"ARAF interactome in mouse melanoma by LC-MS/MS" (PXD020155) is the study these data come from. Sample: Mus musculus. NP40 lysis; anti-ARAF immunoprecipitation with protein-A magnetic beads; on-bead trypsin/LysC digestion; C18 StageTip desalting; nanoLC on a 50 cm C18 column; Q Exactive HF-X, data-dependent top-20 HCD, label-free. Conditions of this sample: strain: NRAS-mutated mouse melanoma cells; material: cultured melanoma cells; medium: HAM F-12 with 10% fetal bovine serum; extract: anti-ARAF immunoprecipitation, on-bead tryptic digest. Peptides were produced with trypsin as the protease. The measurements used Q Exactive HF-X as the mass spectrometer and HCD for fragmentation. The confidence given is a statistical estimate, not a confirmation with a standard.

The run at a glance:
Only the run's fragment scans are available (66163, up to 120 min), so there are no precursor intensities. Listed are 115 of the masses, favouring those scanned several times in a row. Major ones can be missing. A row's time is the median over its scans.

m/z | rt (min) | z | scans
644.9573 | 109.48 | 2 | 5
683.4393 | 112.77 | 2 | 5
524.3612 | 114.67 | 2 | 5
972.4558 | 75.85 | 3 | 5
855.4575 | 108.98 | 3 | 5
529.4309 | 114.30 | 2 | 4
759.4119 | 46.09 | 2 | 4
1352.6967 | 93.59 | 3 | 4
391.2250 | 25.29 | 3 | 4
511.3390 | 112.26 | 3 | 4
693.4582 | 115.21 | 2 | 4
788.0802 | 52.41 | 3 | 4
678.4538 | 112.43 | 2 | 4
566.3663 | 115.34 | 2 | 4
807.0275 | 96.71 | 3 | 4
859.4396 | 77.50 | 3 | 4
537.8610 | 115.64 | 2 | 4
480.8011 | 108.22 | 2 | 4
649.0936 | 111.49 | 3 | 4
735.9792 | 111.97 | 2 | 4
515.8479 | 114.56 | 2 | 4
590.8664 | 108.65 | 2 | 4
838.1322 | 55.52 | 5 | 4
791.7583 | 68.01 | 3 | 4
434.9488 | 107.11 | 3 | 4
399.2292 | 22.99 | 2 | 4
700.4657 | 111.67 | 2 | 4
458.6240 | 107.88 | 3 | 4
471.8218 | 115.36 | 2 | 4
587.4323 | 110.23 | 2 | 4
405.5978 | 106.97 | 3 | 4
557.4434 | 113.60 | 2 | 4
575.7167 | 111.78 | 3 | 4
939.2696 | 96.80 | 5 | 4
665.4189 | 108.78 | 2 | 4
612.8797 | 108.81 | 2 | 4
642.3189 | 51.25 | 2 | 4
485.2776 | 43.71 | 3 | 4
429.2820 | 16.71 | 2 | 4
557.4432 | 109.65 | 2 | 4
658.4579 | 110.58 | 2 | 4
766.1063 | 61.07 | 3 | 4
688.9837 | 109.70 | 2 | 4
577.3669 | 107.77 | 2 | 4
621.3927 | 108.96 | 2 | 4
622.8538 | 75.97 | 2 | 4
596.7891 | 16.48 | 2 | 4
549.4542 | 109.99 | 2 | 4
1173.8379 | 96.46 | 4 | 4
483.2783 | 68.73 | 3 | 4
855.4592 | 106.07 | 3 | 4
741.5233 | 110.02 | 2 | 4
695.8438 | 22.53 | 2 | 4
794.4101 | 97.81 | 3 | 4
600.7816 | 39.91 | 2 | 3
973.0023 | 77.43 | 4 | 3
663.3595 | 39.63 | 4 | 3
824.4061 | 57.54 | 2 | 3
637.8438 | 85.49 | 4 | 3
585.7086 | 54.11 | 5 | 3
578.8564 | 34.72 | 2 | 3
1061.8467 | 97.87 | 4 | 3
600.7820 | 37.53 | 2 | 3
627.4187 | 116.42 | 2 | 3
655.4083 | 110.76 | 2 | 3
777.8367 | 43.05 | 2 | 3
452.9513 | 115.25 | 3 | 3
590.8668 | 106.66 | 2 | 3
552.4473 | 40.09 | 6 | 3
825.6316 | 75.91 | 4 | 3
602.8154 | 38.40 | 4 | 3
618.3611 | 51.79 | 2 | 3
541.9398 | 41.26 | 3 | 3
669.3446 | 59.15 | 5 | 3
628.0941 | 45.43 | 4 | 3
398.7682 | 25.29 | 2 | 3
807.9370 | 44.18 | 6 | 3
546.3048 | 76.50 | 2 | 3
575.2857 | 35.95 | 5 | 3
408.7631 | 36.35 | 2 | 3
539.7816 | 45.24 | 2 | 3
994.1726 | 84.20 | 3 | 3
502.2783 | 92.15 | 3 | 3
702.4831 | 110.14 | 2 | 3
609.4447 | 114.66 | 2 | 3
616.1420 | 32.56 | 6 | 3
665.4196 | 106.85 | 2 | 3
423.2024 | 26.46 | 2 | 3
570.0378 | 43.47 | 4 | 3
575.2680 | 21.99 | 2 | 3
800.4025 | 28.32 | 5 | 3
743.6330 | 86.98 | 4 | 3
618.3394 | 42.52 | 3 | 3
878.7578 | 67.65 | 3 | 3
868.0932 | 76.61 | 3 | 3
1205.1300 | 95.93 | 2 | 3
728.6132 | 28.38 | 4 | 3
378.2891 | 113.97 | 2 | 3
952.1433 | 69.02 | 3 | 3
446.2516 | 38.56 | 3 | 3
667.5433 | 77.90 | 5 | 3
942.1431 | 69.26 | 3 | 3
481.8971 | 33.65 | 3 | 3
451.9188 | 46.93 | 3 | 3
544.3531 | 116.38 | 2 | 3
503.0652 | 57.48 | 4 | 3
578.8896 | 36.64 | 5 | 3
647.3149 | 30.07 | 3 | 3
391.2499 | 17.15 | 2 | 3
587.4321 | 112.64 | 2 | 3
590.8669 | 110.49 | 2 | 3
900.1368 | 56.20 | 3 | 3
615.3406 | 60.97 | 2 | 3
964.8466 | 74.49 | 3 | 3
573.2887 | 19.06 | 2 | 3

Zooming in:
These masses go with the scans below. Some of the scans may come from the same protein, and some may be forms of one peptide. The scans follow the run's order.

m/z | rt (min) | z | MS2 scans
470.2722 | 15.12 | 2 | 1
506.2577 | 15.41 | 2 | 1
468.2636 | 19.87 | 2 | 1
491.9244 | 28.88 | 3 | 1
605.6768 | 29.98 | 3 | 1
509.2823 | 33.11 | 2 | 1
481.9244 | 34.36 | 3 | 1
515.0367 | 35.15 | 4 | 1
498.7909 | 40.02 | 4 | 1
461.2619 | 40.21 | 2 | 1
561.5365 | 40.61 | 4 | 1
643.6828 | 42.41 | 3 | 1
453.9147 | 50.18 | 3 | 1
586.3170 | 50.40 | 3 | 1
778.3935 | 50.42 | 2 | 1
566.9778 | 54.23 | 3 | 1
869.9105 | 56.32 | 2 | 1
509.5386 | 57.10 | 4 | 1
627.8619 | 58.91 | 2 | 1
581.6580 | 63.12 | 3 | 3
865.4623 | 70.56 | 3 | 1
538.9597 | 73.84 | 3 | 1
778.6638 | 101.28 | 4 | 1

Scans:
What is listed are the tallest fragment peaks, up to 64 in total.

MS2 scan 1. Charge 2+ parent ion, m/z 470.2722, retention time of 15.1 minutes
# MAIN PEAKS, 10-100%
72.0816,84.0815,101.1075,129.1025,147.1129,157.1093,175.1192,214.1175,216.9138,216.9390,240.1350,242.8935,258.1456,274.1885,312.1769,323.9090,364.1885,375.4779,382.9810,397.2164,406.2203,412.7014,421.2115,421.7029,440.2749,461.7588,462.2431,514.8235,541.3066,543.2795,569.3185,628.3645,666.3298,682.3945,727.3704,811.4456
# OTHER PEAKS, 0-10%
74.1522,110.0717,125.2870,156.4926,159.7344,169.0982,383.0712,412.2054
Interpretation: KELEKHR
Posterior probability: 0.99
Interpreted peaks:
84.0815,immonium K-NH3
175.1192,y1
461.7588,precursor-NH3 2+
682.3945,y5
811.4456,y6
240.1350,b2-H2O
312.1769,y2
440.2749,y3
569.3185,y4
628.3645,b5
406.2203,y6 2+
397.2164,y6-H2O 2+
258.1456,b2
101.1075,a1
157.1093,y1-H2O
110.0717,immonium H

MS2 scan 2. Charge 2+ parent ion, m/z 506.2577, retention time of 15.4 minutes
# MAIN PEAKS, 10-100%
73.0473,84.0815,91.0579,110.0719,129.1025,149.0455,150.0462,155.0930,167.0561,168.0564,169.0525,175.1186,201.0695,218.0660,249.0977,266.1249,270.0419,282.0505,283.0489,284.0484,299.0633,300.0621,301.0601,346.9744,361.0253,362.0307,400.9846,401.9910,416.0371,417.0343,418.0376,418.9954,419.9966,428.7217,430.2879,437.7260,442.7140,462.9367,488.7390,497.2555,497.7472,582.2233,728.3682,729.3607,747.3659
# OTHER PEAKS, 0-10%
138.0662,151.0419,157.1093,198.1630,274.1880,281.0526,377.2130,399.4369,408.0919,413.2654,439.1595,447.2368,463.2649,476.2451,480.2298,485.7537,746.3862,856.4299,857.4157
Interpretation: HQSNDRVR
Posterior probability: 0.99
Interpreted peaks:
110.0719,immonium H
497.7472,precursor-NH3 2+
497.2555,precursor-H2O 2+
175.1186,y1
266.1249,b2
430.2879,y3
249.0977,b2-NH3
437.7260,y7 2+
729.3607,y6-NH3
582.2233,b5
728.3682,y6-H2O
428.7217,y7-H2O 2+
413.2654,y3-NH3
857.4157,y7-NH3
274.1880,y2
157.1093,y1-H2O
746.3862,y6
856.4299,y7-H2O

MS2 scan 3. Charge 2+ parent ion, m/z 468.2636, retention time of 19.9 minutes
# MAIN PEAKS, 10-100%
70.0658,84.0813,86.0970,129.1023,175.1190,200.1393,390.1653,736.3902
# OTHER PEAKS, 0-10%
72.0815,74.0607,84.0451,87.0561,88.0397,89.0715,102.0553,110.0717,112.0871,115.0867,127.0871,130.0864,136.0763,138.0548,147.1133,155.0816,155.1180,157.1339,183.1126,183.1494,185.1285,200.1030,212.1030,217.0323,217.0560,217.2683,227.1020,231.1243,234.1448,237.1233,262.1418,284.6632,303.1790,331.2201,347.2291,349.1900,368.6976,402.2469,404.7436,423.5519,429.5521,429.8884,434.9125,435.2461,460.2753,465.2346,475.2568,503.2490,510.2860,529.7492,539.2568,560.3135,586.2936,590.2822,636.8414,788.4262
Interpretation: AKPEYISK
Posterior probability: 0.99
Interpreted peaks:
129.1023,y1-H2O
84.0813,immonium K-NH3
736.3902,y6
86.0970,immonium L/I
70.0658,immonium P
390.1653,internal-PEY
200.1393,b2
147.1133,y1
368.6976,y6 2+
130.0864,y1-NH3
503.2490,internal-PEYI
234.1448,y2
183.1126,b2-NH3
84.0451,immonium E-H2O
102.0553,immonium E
347.2291,y3
590.2822,internal-PEYIS
136.0763,immonium Y

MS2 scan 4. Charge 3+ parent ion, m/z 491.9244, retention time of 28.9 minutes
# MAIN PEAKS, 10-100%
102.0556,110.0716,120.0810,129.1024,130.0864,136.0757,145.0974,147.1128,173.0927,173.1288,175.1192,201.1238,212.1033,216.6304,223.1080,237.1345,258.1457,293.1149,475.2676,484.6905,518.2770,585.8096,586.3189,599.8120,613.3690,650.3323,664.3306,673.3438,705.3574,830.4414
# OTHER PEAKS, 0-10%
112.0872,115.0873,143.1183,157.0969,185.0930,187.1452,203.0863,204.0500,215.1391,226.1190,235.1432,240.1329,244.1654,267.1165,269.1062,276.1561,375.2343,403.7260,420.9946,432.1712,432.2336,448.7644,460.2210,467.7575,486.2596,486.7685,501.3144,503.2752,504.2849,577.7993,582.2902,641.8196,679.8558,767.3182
Interpretation: RAGFAFRQTYEK
Posterior probability: 0.99
Interpreted peaks:
136.0757,immonium Y
129.1024,y1-H2O
650.3323,b6
664.3306,b11 2+
147.1128,y1
130.0864,y1-NH3
518.2770,b9 2+
120.0810,immonium F
102.0556,immonium E
258.1457,y2-H2O
599.8120,b10 2+
486.2596,y7 2+
432.2336,b4
403.7260,b7 2+
467.7575,b8 2+
276.1561,y2
503.2752,b5
112.0872,immonium R-NH3

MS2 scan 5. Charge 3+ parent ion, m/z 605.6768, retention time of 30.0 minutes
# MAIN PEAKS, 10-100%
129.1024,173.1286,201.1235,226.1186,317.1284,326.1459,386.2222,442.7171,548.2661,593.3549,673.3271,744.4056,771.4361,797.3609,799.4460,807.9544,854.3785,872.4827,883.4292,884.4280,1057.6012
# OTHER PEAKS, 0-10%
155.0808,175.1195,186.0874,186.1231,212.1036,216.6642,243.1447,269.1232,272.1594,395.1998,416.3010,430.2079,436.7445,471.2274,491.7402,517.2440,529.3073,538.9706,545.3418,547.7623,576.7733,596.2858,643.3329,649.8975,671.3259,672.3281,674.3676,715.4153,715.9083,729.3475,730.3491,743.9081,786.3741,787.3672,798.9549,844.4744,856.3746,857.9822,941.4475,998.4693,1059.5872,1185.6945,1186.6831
Interpretation: no peptide assigned

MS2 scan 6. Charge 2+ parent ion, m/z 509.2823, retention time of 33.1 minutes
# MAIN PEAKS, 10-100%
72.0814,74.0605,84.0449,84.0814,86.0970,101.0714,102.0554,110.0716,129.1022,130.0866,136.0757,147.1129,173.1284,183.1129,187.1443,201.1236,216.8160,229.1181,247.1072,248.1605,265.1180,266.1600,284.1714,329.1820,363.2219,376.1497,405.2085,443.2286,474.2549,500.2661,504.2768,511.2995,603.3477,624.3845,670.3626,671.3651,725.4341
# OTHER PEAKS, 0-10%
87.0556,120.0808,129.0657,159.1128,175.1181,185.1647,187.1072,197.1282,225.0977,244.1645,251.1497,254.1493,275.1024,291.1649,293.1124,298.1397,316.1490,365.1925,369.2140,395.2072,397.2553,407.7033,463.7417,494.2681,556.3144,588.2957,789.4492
Interpretation: LDSVVVNSGK
Posterior probability: 0.99
Interpreted peaks:
86.0970,immonium L/I
129.1022,y1-H2O
147.1129,y1
201.1236,a2
84.0814,immonium K-NH3
72.0814,immonium V
603.3477,y6
130.0866,y1-NH3
229.1181,b2
504.2768,y5
405.2085,y4
789.4492,y8
298.1397,b3-H2O
87.0556,immonium N
291.1649,y3
187.1072,y2-NH3
316.1490,b3

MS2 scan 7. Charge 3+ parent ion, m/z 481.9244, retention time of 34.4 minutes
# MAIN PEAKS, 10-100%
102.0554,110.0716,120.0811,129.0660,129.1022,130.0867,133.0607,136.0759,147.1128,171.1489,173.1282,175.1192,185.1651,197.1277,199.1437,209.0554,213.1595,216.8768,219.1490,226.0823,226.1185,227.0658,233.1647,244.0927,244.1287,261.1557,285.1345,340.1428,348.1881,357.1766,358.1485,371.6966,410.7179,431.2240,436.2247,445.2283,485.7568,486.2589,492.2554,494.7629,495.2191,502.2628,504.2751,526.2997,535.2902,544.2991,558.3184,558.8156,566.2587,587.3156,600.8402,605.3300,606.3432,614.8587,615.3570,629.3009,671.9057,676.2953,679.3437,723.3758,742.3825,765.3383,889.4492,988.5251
Interpretation: DQLVVFHTKDNK
Posterior probability: 0.99
Interpreted peaks:
244.0927,b2
129.1022,y1-H2O
261.1557,y2
185.1651,internal-LV-CO
120.0811,immonium F
213.1595,internal-LV
494.7629,y8 2+
544.2991,y9 2+
445.2283,y7 2+
605.3300,y5
110.0716,immonium H
227.0658,b2-NH3
889.4492,y7
600.8402,y10 2+
742.3825,y6
371.6966,y6 2+
147.1128,y1
171.1489,internal-VV-CO
988.5251,y8
130.0867,y1-NH3
226.0823,b2-H2O
244.1287,y2-NH3
199.1437,internal-VV
436.2247,y7-H2O 2+
485.7568,y8-H2O 2+
285.1345,internal-FH
357.1766,b3
587.3156,y5-H2O
504.2751,y4
535.2902,y9-H2O 2+
Probably co-isolated: DKFTDSAIAM[Oxidation]NSK (3+), giving y3 348.1881, y4 495.2191, y5 566.2587, y6 679.3437, b7 765.3383

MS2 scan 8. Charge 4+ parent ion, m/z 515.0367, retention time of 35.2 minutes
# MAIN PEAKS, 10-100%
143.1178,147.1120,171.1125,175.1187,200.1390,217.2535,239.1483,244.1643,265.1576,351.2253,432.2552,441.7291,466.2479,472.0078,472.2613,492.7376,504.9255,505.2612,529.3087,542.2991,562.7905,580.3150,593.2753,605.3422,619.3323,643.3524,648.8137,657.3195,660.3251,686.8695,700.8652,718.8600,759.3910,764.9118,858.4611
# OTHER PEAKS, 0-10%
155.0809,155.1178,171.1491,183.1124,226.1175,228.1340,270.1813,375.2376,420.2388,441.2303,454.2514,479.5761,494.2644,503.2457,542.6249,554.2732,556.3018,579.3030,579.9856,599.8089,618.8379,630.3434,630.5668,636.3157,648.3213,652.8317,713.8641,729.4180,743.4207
Interpretation: KDNRRPDLEIYKPGLSR
Posterior probability: 0.99
Interpreted peaks:
529.3087,y5
265.1576,y5 2+
700.8652,b11 2+
764.9118,b12 2+
432.2552,y4
562.7905,b9 2+
619.3323,b10 2+
441.7291,b7 2+
605.3422,y15 3+
171.1125,internal-GL
175.1187,y1
143.1178,internal-GL-CO
454.2514,y15 4+
155.0809,internal-PG
375.2376,y3
542.6249,b13 3+
554.2732,b9-NH3 2+
226.1175,b2-H2O

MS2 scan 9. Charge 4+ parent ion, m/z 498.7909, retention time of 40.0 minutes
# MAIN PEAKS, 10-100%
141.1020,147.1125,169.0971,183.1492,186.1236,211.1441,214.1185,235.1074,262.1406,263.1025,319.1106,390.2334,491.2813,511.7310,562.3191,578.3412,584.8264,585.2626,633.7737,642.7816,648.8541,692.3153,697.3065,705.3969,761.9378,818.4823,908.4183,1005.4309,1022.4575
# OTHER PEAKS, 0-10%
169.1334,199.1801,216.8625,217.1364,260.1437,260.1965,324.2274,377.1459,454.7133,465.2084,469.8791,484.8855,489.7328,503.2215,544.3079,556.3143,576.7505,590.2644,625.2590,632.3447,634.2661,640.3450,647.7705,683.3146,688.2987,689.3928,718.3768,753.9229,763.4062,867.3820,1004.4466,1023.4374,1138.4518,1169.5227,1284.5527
Interpretation: MKPILLQGHERSITQIK
Posterior probability: 0.99
Interpreted peaks:
761.9378,y13 2+
705.3969,y12 2+
648.8541,y11 2+
147.1125,y1
584.8264,y10 2+
578.3412,y15 3+
818.4823,y14 2+
640.3450,y11-NH3 2+
260.1965,y2
260.1437,b2
556.3143,y9 2+

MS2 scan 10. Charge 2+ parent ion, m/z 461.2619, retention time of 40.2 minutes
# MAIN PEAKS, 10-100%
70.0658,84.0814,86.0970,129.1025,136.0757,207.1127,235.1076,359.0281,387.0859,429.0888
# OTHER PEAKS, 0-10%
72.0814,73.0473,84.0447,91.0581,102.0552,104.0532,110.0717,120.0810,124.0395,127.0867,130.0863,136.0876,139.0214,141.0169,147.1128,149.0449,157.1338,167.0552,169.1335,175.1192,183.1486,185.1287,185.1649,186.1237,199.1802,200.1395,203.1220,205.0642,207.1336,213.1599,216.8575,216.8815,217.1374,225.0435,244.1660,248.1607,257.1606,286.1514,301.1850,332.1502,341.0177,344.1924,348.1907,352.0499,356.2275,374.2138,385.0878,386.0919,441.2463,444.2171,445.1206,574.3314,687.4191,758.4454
Interpretation: YALISAQR
Posterior probability: 0.99
Interpreted peaks:
86.0970,immonium L/I
136.0757,immonium Y
235.1076,b2
207.1127,a2
574.3314,y5
687.4191,y6
175.1192,y1
348.1907,b3
758.4454,y7
374.2138,y3
84.0447,immonium Q-NH3
286.1514,y2-NH3
444.2171,y4-NH3

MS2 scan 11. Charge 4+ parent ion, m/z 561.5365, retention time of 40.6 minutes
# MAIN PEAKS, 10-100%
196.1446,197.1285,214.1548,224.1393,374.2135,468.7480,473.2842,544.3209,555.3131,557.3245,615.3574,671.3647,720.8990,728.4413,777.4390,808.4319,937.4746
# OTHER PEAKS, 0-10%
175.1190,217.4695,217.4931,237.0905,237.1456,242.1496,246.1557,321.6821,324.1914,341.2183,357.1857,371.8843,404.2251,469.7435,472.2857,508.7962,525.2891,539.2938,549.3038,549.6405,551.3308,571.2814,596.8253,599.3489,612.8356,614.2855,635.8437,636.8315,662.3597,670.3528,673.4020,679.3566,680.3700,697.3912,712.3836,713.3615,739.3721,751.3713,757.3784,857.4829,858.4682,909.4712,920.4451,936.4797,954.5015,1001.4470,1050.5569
Interpretation: LERGDVSEDEPSLGRLNQTK
Posterior probability: 0.90
Interpreted peaks:
557.3245,y10 2+
571.2814,b5
614.2855,b11 2+
670.3528,b6
371.8843,y10 3+
508.7962,y9 2+
1001.4470,b9
679.3566,y12 2+
612.8356,y11-H2O 2+
757.3784,b7
739.3721,b7-H2O
Probably co-isolated: QLVAREQEIAAVQAR (3+), giving y1 175.1190, b2 242.1496, y2 246.1557, b3 341.2183, y3 374.2135, y4 473.2842, y5 544.3209, y6 615.3574, y7 728.4413, y8 857.4829, b8 954.5015

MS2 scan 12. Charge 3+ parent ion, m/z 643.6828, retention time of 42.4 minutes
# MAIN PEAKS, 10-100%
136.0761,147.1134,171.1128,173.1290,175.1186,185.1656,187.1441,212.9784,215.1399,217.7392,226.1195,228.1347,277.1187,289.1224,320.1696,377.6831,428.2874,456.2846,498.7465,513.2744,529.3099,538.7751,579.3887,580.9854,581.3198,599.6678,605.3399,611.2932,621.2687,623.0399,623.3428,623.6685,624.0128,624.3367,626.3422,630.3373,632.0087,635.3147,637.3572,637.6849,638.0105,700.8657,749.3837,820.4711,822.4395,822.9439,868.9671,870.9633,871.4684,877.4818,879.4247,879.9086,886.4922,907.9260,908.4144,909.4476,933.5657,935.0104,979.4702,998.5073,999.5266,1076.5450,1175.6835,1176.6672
Against scan 8, the neutral mass is about 128.09 Da lighter. Shared peaks include that scan's y1, y5 and y15 3+. Shifted by that mass, divided by the ion's charge: scan 8's b7 2+ to 377.6831 (b6 2+ here), b9 2+ to 498.7465 (b8 2+ here), b12 2+ to 700.8657 (b11 2+ here).
Interpretation: DNRRPDLEIYKPGLSR
Posterior probability: 0.90
Interpreted peaks:
638.0105,precursor-NH3 3+
605.3399,y15 3+
637.6849,precursor-H2O 3+
377.6831,b6 2+
529.3099,y5
175.1186,y1
1175.6835,y10
136.0761,immonium Y
498.7465,b8 2+
749.3837,b12 2+
700.8657,b11 2+
820.4711,y7
868.9671,b15-H2O 2+
933.5657,y8
979.4702,b8-NH3
320.1696,b5 2+

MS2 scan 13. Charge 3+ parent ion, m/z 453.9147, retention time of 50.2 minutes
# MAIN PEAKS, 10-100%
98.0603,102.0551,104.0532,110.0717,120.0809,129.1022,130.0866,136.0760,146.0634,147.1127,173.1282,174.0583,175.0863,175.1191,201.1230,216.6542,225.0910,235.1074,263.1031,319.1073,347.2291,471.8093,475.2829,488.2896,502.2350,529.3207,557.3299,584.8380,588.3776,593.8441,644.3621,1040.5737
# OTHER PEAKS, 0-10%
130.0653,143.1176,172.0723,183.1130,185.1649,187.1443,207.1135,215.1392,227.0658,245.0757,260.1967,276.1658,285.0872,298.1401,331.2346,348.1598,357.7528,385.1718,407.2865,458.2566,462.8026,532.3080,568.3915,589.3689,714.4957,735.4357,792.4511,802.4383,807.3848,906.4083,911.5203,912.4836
Interpretation: [Acetyl]-MEDEVVRIAKK
Posterior probability: 0.99
Interpreted peaks:
129.1022,y1-H2O
146.0634,a1
593.8441,y10 2+
147.1127,y1
104.0532,immonium M
529.3207,y9 2+
584.8380,y10-H2O 2+
130.0866,y1-NH3
174.0583,b1
102.0551,immonium E
471.8093,y8 2+
407.2865,y7 2+
462.8026,y8-H2O 2+
357.7528,y6 2+
714.4957,y6
285.0872,b2-H2O

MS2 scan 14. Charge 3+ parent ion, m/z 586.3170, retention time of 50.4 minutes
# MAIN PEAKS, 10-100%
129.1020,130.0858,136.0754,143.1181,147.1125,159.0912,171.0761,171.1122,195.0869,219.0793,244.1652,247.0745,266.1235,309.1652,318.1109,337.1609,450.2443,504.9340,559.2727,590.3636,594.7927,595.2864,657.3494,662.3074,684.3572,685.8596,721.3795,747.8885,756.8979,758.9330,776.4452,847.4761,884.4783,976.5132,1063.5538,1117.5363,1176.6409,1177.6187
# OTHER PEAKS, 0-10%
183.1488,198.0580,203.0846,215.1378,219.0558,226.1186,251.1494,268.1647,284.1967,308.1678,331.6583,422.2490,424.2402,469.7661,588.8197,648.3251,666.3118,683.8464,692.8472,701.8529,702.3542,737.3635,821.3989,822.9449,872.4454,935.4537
Interpretation: GILATLAPQAGSRENMK
Posterior probability: 0.90
Interpreted peaks:
559.2727,y10 2+
1117.5363,y10
143.1181,a2
129.1020,y1-H2O
147.1125,y1
594.7927,y11 2+
130.0858,y1-NH3
171.1122,b2
284.1967,b3
702.3542,y13 2+ 13C
692.8472,y13-H2O 2+
701.8529,y13 2+
737.3635,y14 2+
821.3989,y7

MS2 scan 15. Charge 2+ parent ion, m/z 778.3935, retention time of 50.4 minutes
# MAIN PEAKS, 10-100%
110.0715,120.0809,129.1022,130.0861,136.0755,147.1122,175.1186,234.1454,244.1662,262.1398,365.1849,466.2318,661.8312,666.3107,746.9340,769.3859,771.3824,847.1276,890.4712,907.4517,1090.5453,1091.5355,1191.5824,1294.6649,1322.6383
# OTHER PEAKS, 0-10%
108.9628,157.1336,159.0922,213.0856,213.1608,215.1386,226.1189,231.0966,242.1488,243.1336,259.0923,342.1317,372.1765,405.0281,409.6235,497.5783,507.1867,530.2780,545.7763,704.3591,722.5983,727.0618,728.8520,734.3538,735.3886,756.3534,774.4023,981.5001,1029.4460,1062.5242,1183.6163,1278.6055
Interpretation: SALRVTFDAETMSK
Posterior probability: 0.90
Interpreted peaks:
129.1022,y1-H2O
147.1122,y1
234.1454,y2
890.4712,b8
130.0861,y1-NH3
1191.5824,b11
365.1849,y3
769.3859,precursor-H2O 2+
1090.5453,b10
120.0809,immonium F
466.2318,y4
666.3107,y6
1322.6383,b12
661.8312,b12 2+
244.1662,a3
231.0966,internal-ET
1029.4460,y9
213.0856,internal-ET-H2O
545.7763,b10 2+

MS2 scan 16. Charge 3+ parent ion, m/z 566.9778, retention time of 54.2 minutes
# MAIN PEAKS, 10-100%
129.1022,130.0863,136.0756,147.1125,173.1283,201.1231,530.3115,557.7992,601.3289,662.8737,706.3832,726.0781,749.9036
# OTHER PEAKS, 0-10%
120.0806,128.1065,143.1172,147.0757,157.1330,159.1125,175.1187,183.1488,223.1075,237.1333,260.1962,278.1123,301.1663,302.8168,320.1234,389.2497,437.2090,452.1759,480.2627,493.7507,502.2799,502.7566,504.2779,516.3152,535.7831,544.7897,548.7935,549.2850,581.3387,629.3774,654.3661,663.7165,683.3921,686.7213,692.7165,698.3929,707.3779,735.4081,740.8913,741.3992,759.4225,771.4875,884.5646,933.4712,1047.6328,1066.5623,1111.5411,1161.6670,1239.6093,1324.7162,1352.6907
Interpretation: SLSSYNYIRVGAQLK
Posterior probability: 0.99
Interpreted peaks:
173.1283,a2
749.9036,y13 2+
129.1022,y1-H2O
136.0756,immonium Y
201.1231,b2
706.3832,y12 2+
147.1125,y1
662.8737,y11 2+
130.0863,y1-NH3
260.1962,y2
581.3387,y10 2+
741.3992,y13-NH3 2+
1161.6670,y10
1047.6328,y9
771.4875,y7
516.3152,y5
1324.7162,y11
654.3661,y11-NH3 2+
884.5646,y8
278.1123,internal-YN
740.8913,y13-H2O 2+
452.1759,internal-SSYN

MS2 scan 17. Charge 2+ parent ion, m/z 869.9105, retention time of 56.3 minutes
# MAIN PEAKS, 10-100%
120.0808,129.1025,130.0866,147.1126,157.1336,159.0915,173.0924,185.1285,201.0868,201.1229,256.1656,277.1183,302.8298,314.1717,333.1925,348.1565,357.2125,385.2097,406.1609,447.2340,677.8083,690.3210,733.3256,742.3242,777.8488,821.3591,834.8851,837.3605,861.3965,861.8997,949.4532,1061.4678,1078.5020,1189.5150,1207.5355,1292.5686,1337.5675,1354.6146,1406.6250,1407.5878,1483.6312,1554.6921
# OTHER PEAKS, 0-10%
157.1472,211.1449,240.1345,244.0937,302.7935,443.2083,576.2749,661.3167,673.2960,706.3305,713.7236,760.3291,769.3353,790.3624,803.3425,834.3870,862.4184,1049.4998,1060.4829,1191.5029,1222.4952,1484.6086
Interpretation: ALAEFEEKMNENWK
Posterior probability: 0.99
Interpreted peaks:
185.1285,b2
157.1336,a2
256.1656,b3
777.8488,y12 2+
159.0915,immonium W
1354.6146,y10
821.3591,y6
949.4532,y7
1078.5020,y8
201.0868,internal-AE
129.1025,y1-H2O
1207.5355,y9
147.1126,y1
447.2340,y3
333.1925,y2
690.3210,y5
385.2097,b4
120.0808,immonium F
677.8083,y10 2+
130.0866,y1-NH3
742.3242,y11 2+
1554.6921,y12
348.1565,internal-AEF
1483.6312,y11
1406.6250,b12
357.2125,a4
277.1183,internal-EF
1292.5686,b11
406.1609,internal-EFE
861.8997,precursor-NH3 2+ 13C
834.8851,y13 2+ 13C
861.3965,precursor-NH3 2+
733.3256,y11-H2O 2+
1061.4678,y8-NH3
173.0924,internal-AE-CO
314.1717,internal-LAE
1337.5675,y10-NH3
1189.5150,y9-H2O
769.3353,y12-NH3 2+
661.3167,b6
673.2960,y5-NH3
834.3870,y13 2+
576.2749,y4
1049.4998,b9
790.3624,b7
244.0937,internal-NE
803.3425,y6-H2O
1060.4829,y8-H2O

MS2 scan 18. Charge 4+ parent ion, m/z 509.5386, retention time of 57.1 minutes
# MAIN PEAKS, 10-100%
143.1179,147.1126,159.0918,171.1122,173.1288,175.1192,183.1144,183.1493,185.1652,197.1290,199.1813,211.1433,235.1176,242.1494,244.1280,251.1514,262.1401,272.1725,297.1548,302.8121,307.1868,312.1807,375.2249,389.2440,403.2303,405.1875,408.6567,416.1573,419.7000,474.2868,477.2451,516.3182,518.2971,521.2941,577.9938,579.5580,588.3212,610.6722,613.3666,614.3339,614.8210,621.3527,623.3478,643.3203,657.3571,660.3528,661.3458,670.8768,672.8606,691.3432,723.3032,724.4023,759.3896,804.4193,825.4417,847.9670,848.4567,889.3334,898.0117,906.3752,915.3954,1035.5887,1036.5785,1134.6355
Interpretation: LGAVGGNGFKVPLTTPHLEK
Posterior probability: 0.99
Interpreted peaks:
623.3478,y5
1035.5887,y9
171.1122,b2
143.1179,a2
847.9670,y16 2+
825.4417,y7
147.1126,y1
242.1494,b3
518.2971,y9 2+
1134.6355,y10
477.2451,internal-PHLE
724.4023,y6
389.2440,y3
312.1807,y5 2+

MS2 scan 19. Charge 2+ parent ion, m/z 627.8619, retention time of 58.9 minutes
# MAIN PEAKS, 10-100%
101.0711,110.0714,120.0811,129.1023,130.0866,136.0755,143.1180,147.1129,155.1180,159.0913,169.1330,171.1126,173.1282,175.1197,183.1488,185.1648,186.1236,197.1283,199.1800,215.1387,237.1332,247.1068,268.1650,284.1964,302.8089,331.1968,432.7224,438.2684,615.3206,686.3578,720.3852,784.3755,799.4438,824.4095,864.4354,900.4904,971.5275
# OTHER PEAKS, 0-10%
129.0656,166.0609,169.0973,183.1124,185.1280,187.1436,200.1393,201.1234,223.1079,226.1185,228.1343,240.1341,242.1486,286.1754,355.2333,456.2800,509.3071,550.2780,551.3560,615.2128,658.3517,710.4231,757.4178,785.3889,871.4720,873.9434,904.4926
Relative to scan 14, this peptide measures about 502.22 Da lighter. The peaks in common include that scan's b2 and b3. Shifted by that mass: scan 14's y10 to 615.3206 (y6 here).
Interpretation: GILATLAPQAGSR
Posterior probability: 0.99
Interpreted peaks:
615.3206,y6
686.3578,y7
900.4904,y9
799.4438,y8
284.1964,b3
143.1180,a2
971.5275,y10
175.1197,y1
101.0711,immonium Q
171.1126,b2
268.1650,internal-LAT-H2O
438.2684,b5-H2O
456.2800,b5
355.2333,b4
551.3560,b6-H2O
286.1754,internal-LAT

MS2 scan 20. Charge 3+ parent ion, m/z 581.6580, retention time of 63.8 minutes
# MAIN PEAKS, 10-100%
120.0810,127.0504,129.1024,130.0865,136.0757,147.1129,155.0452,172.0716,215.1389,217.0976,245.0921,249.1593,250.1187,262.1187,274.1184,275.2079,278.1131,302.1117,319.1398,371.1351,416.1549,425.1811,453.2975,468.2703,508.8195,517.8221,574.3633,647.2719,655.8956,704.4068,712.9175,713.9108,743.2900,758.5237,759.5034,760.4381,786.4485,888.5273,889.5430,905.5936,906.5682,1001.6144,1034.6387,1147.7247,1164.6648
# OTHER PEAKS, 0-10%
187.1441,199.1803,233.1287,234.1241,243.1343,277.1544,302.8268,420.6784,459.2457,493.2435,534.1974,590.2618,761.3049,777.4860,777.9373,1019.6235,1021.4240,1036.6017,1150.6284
Interpretation: no confident match

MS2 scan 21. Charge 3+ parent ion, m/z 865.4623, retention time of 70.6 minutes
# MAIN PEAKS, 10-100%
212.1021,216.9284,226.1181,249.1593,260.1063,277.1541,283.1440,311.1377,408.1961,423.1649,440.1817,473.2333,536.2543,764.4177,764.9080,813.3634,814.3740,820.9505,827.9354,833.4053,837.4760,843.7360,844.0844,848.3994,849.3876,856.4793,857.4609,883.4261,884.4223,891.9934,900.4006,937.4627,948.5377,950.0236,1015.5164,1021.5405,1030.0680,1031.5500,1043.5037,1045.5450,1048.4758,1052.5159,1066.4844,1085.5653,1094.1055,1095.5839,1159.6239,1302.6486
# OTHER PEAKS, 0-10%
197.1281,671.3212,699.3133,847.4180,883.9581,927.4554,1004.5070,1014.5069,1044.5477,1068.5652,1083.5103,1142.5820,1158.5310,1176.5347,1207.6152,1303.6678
Interpretation: YIMQYIAAITNPSQRAEIERVK
Posterior probability: 0.90
Interpreted peaks:
891.9934,y16 2+
948.5377,y17 2+
1030.0680,y18 2+
1159.6239,y20 2+
249.1593,a2
1094.1055,y19 2+
856.4793,y15 2+
277.1541,b2
764.4177,y13 2+
820.9505,y14 2+
260.1063,internal-MQ
883.4261,b7
1021.5405,y18-NH3 2+
408.1961,b3
536.2543,b4
212.1021,internal-NP
937.4627,b8-NH3
699.3133,b5
671.3212,a5

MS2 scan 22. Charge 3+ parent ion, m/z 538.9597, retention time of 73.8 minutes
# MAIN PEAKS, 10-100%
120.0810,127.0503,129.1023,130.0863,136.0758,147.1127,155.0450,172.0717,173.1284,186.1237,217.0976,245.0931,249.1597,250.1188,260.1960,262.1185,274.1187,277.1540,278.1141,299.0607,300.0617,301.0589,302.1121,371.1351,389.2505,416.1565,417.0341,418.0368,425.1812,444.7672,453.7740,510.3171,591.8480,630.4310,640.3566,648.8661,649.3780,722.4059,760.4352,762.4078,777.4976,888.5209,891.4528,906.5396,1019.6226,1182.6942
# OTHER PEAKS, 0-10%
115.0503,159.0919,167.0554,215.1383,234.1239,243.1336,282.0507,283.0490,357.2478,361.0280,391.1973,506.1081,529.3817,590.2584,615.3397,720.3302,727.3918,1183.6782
Interpretation: GNFNYIEFTRILK
Posterior probability: 0.99
Interpreted peaks:
906.5396,y7
120.0810,immonium F
129.1023,y1-H2O
172.0717,b2
777.4976,y6
136.0758,immonium Y
249.1597,internal-YI-CO
1019.6226,y8
262.1185,internal-NF
155.0450,b2-NH3
147.1127,y1
591.8480,y9 2+
453.7740,y7 2+
510.3171,y8 2+
250.1188,internal-NY-CO
130.0863,y1-NH3
630.4310,y5
648.8661,y10 2+
444.7672,y7-H2O 2+
722.4059,y11 2+
425.1812,internal-FNY
278.1141,internal-NY
640.3566,y10-NH3 2+
1182.6942,y9
389.2505,y6 2+
888.5209,y7-H2O
302.1121,b3-NH3
277.1540,internal-YI
416.1565,b4-NH3
260.1960,y2
243.1336,internal-IE
234.1239,internal-NF-CO
215.1383,internal-IE-CO
391.1973,internal-NYI
529.3817,y4

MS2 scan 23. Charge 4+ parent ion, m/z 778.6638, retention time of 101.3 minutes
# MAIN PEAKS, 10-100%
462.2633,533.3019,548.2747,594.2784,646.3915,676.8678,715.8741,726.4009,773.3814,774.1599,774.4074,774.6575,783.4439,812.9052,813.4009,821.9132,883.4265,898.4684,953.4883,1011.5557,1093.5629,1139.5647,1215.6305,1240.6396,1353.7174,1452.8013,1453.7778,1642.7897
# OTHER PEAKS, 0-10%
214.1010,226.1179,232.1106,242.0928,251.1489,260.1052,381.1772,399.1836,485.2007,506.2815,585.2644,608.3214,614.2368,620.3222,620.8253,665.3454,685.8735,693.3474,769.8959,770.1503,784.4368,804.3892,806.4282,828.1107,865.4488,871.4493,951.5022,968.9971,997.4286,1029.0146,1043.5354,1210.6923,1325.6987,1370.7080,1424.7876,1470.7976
Interpretation: no reliable match

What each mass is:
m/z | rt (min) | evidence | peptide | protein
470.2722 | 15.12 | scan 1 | KELEKHR | Fam133b
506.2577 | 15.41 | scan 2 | HQSNDRVR | Smg6
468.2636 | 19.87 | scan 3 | AKPEYISK | Gnl2
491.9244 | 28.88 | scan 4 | RAGFAFRQTYEK | Myo1d
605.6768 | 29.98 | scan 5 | not assigned | -
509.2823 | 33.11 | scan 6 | LDSVVVNSGK | Ncoa6
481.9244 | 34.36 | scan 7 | DQLVVFHTKDNK | Myo1d
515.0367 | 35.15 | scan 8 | KDNRRPDLEIYKPGLSR | Smg6
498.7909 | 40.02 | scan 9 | MKPILLQGHERSITQIK | Eif3i
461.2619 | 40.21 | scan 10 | YALISAQR | Smg6
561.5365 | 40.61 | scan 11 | LERGDVSEDEPSLGRLNQTK | Rnmt
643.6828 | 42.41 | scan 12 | DNRRPDLEIYKPGLSR | Smg6
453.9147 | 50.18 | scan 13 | [Acetyl]-MEDEVVRIAKK | Tcea1
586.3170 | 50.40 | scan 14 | GILATLAPQAGSRENMK | Smg6
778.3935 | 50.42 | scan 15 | SALRVTFDAETMSK | Smg6
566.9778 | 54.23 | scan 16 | SLSSYNYIRVGAQLK | Myo1d
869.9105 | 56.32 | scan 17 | ALAEFEEKMNENWK | Fam133b
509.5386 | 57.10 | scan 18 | LGAVGGNGFKVPLTTPHLEK | Elp1
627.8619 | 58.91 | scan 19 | GILATLAPQAGSR | Smg6
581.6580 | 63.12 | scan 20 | not assigned | -
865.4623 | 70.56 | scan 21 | YIMQYIAAITNPSQRAEIERVK | Myo1d
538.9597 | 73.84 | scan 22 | GNFNYIEFTRILK | Myl12b
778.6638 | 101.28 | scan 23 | not assigned | -

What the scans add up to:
- Scans 1 and 17: 2 peptides of Protein FAM133B (Fam133b, Q9CVI2). These scans cover residues 57-77 of its 245 residues.
- Scans 2, 8, 10, 12, 14, 15 and 19: 7 peptides of Telomerase-binding protein EST1A (Smg6, P61406). These scans cover residues 17-33, 42-58, 202-209, 347-360 and 719-726 of its 1418 residues.
- Scans 4, 7, 16 and 21: 4 peptides of Unconventional myosin-Id (Myo1d, Q5SYD0). These scans cover residues 114-135, 224-238, 623-634 and 914-925 of its 1006 residues.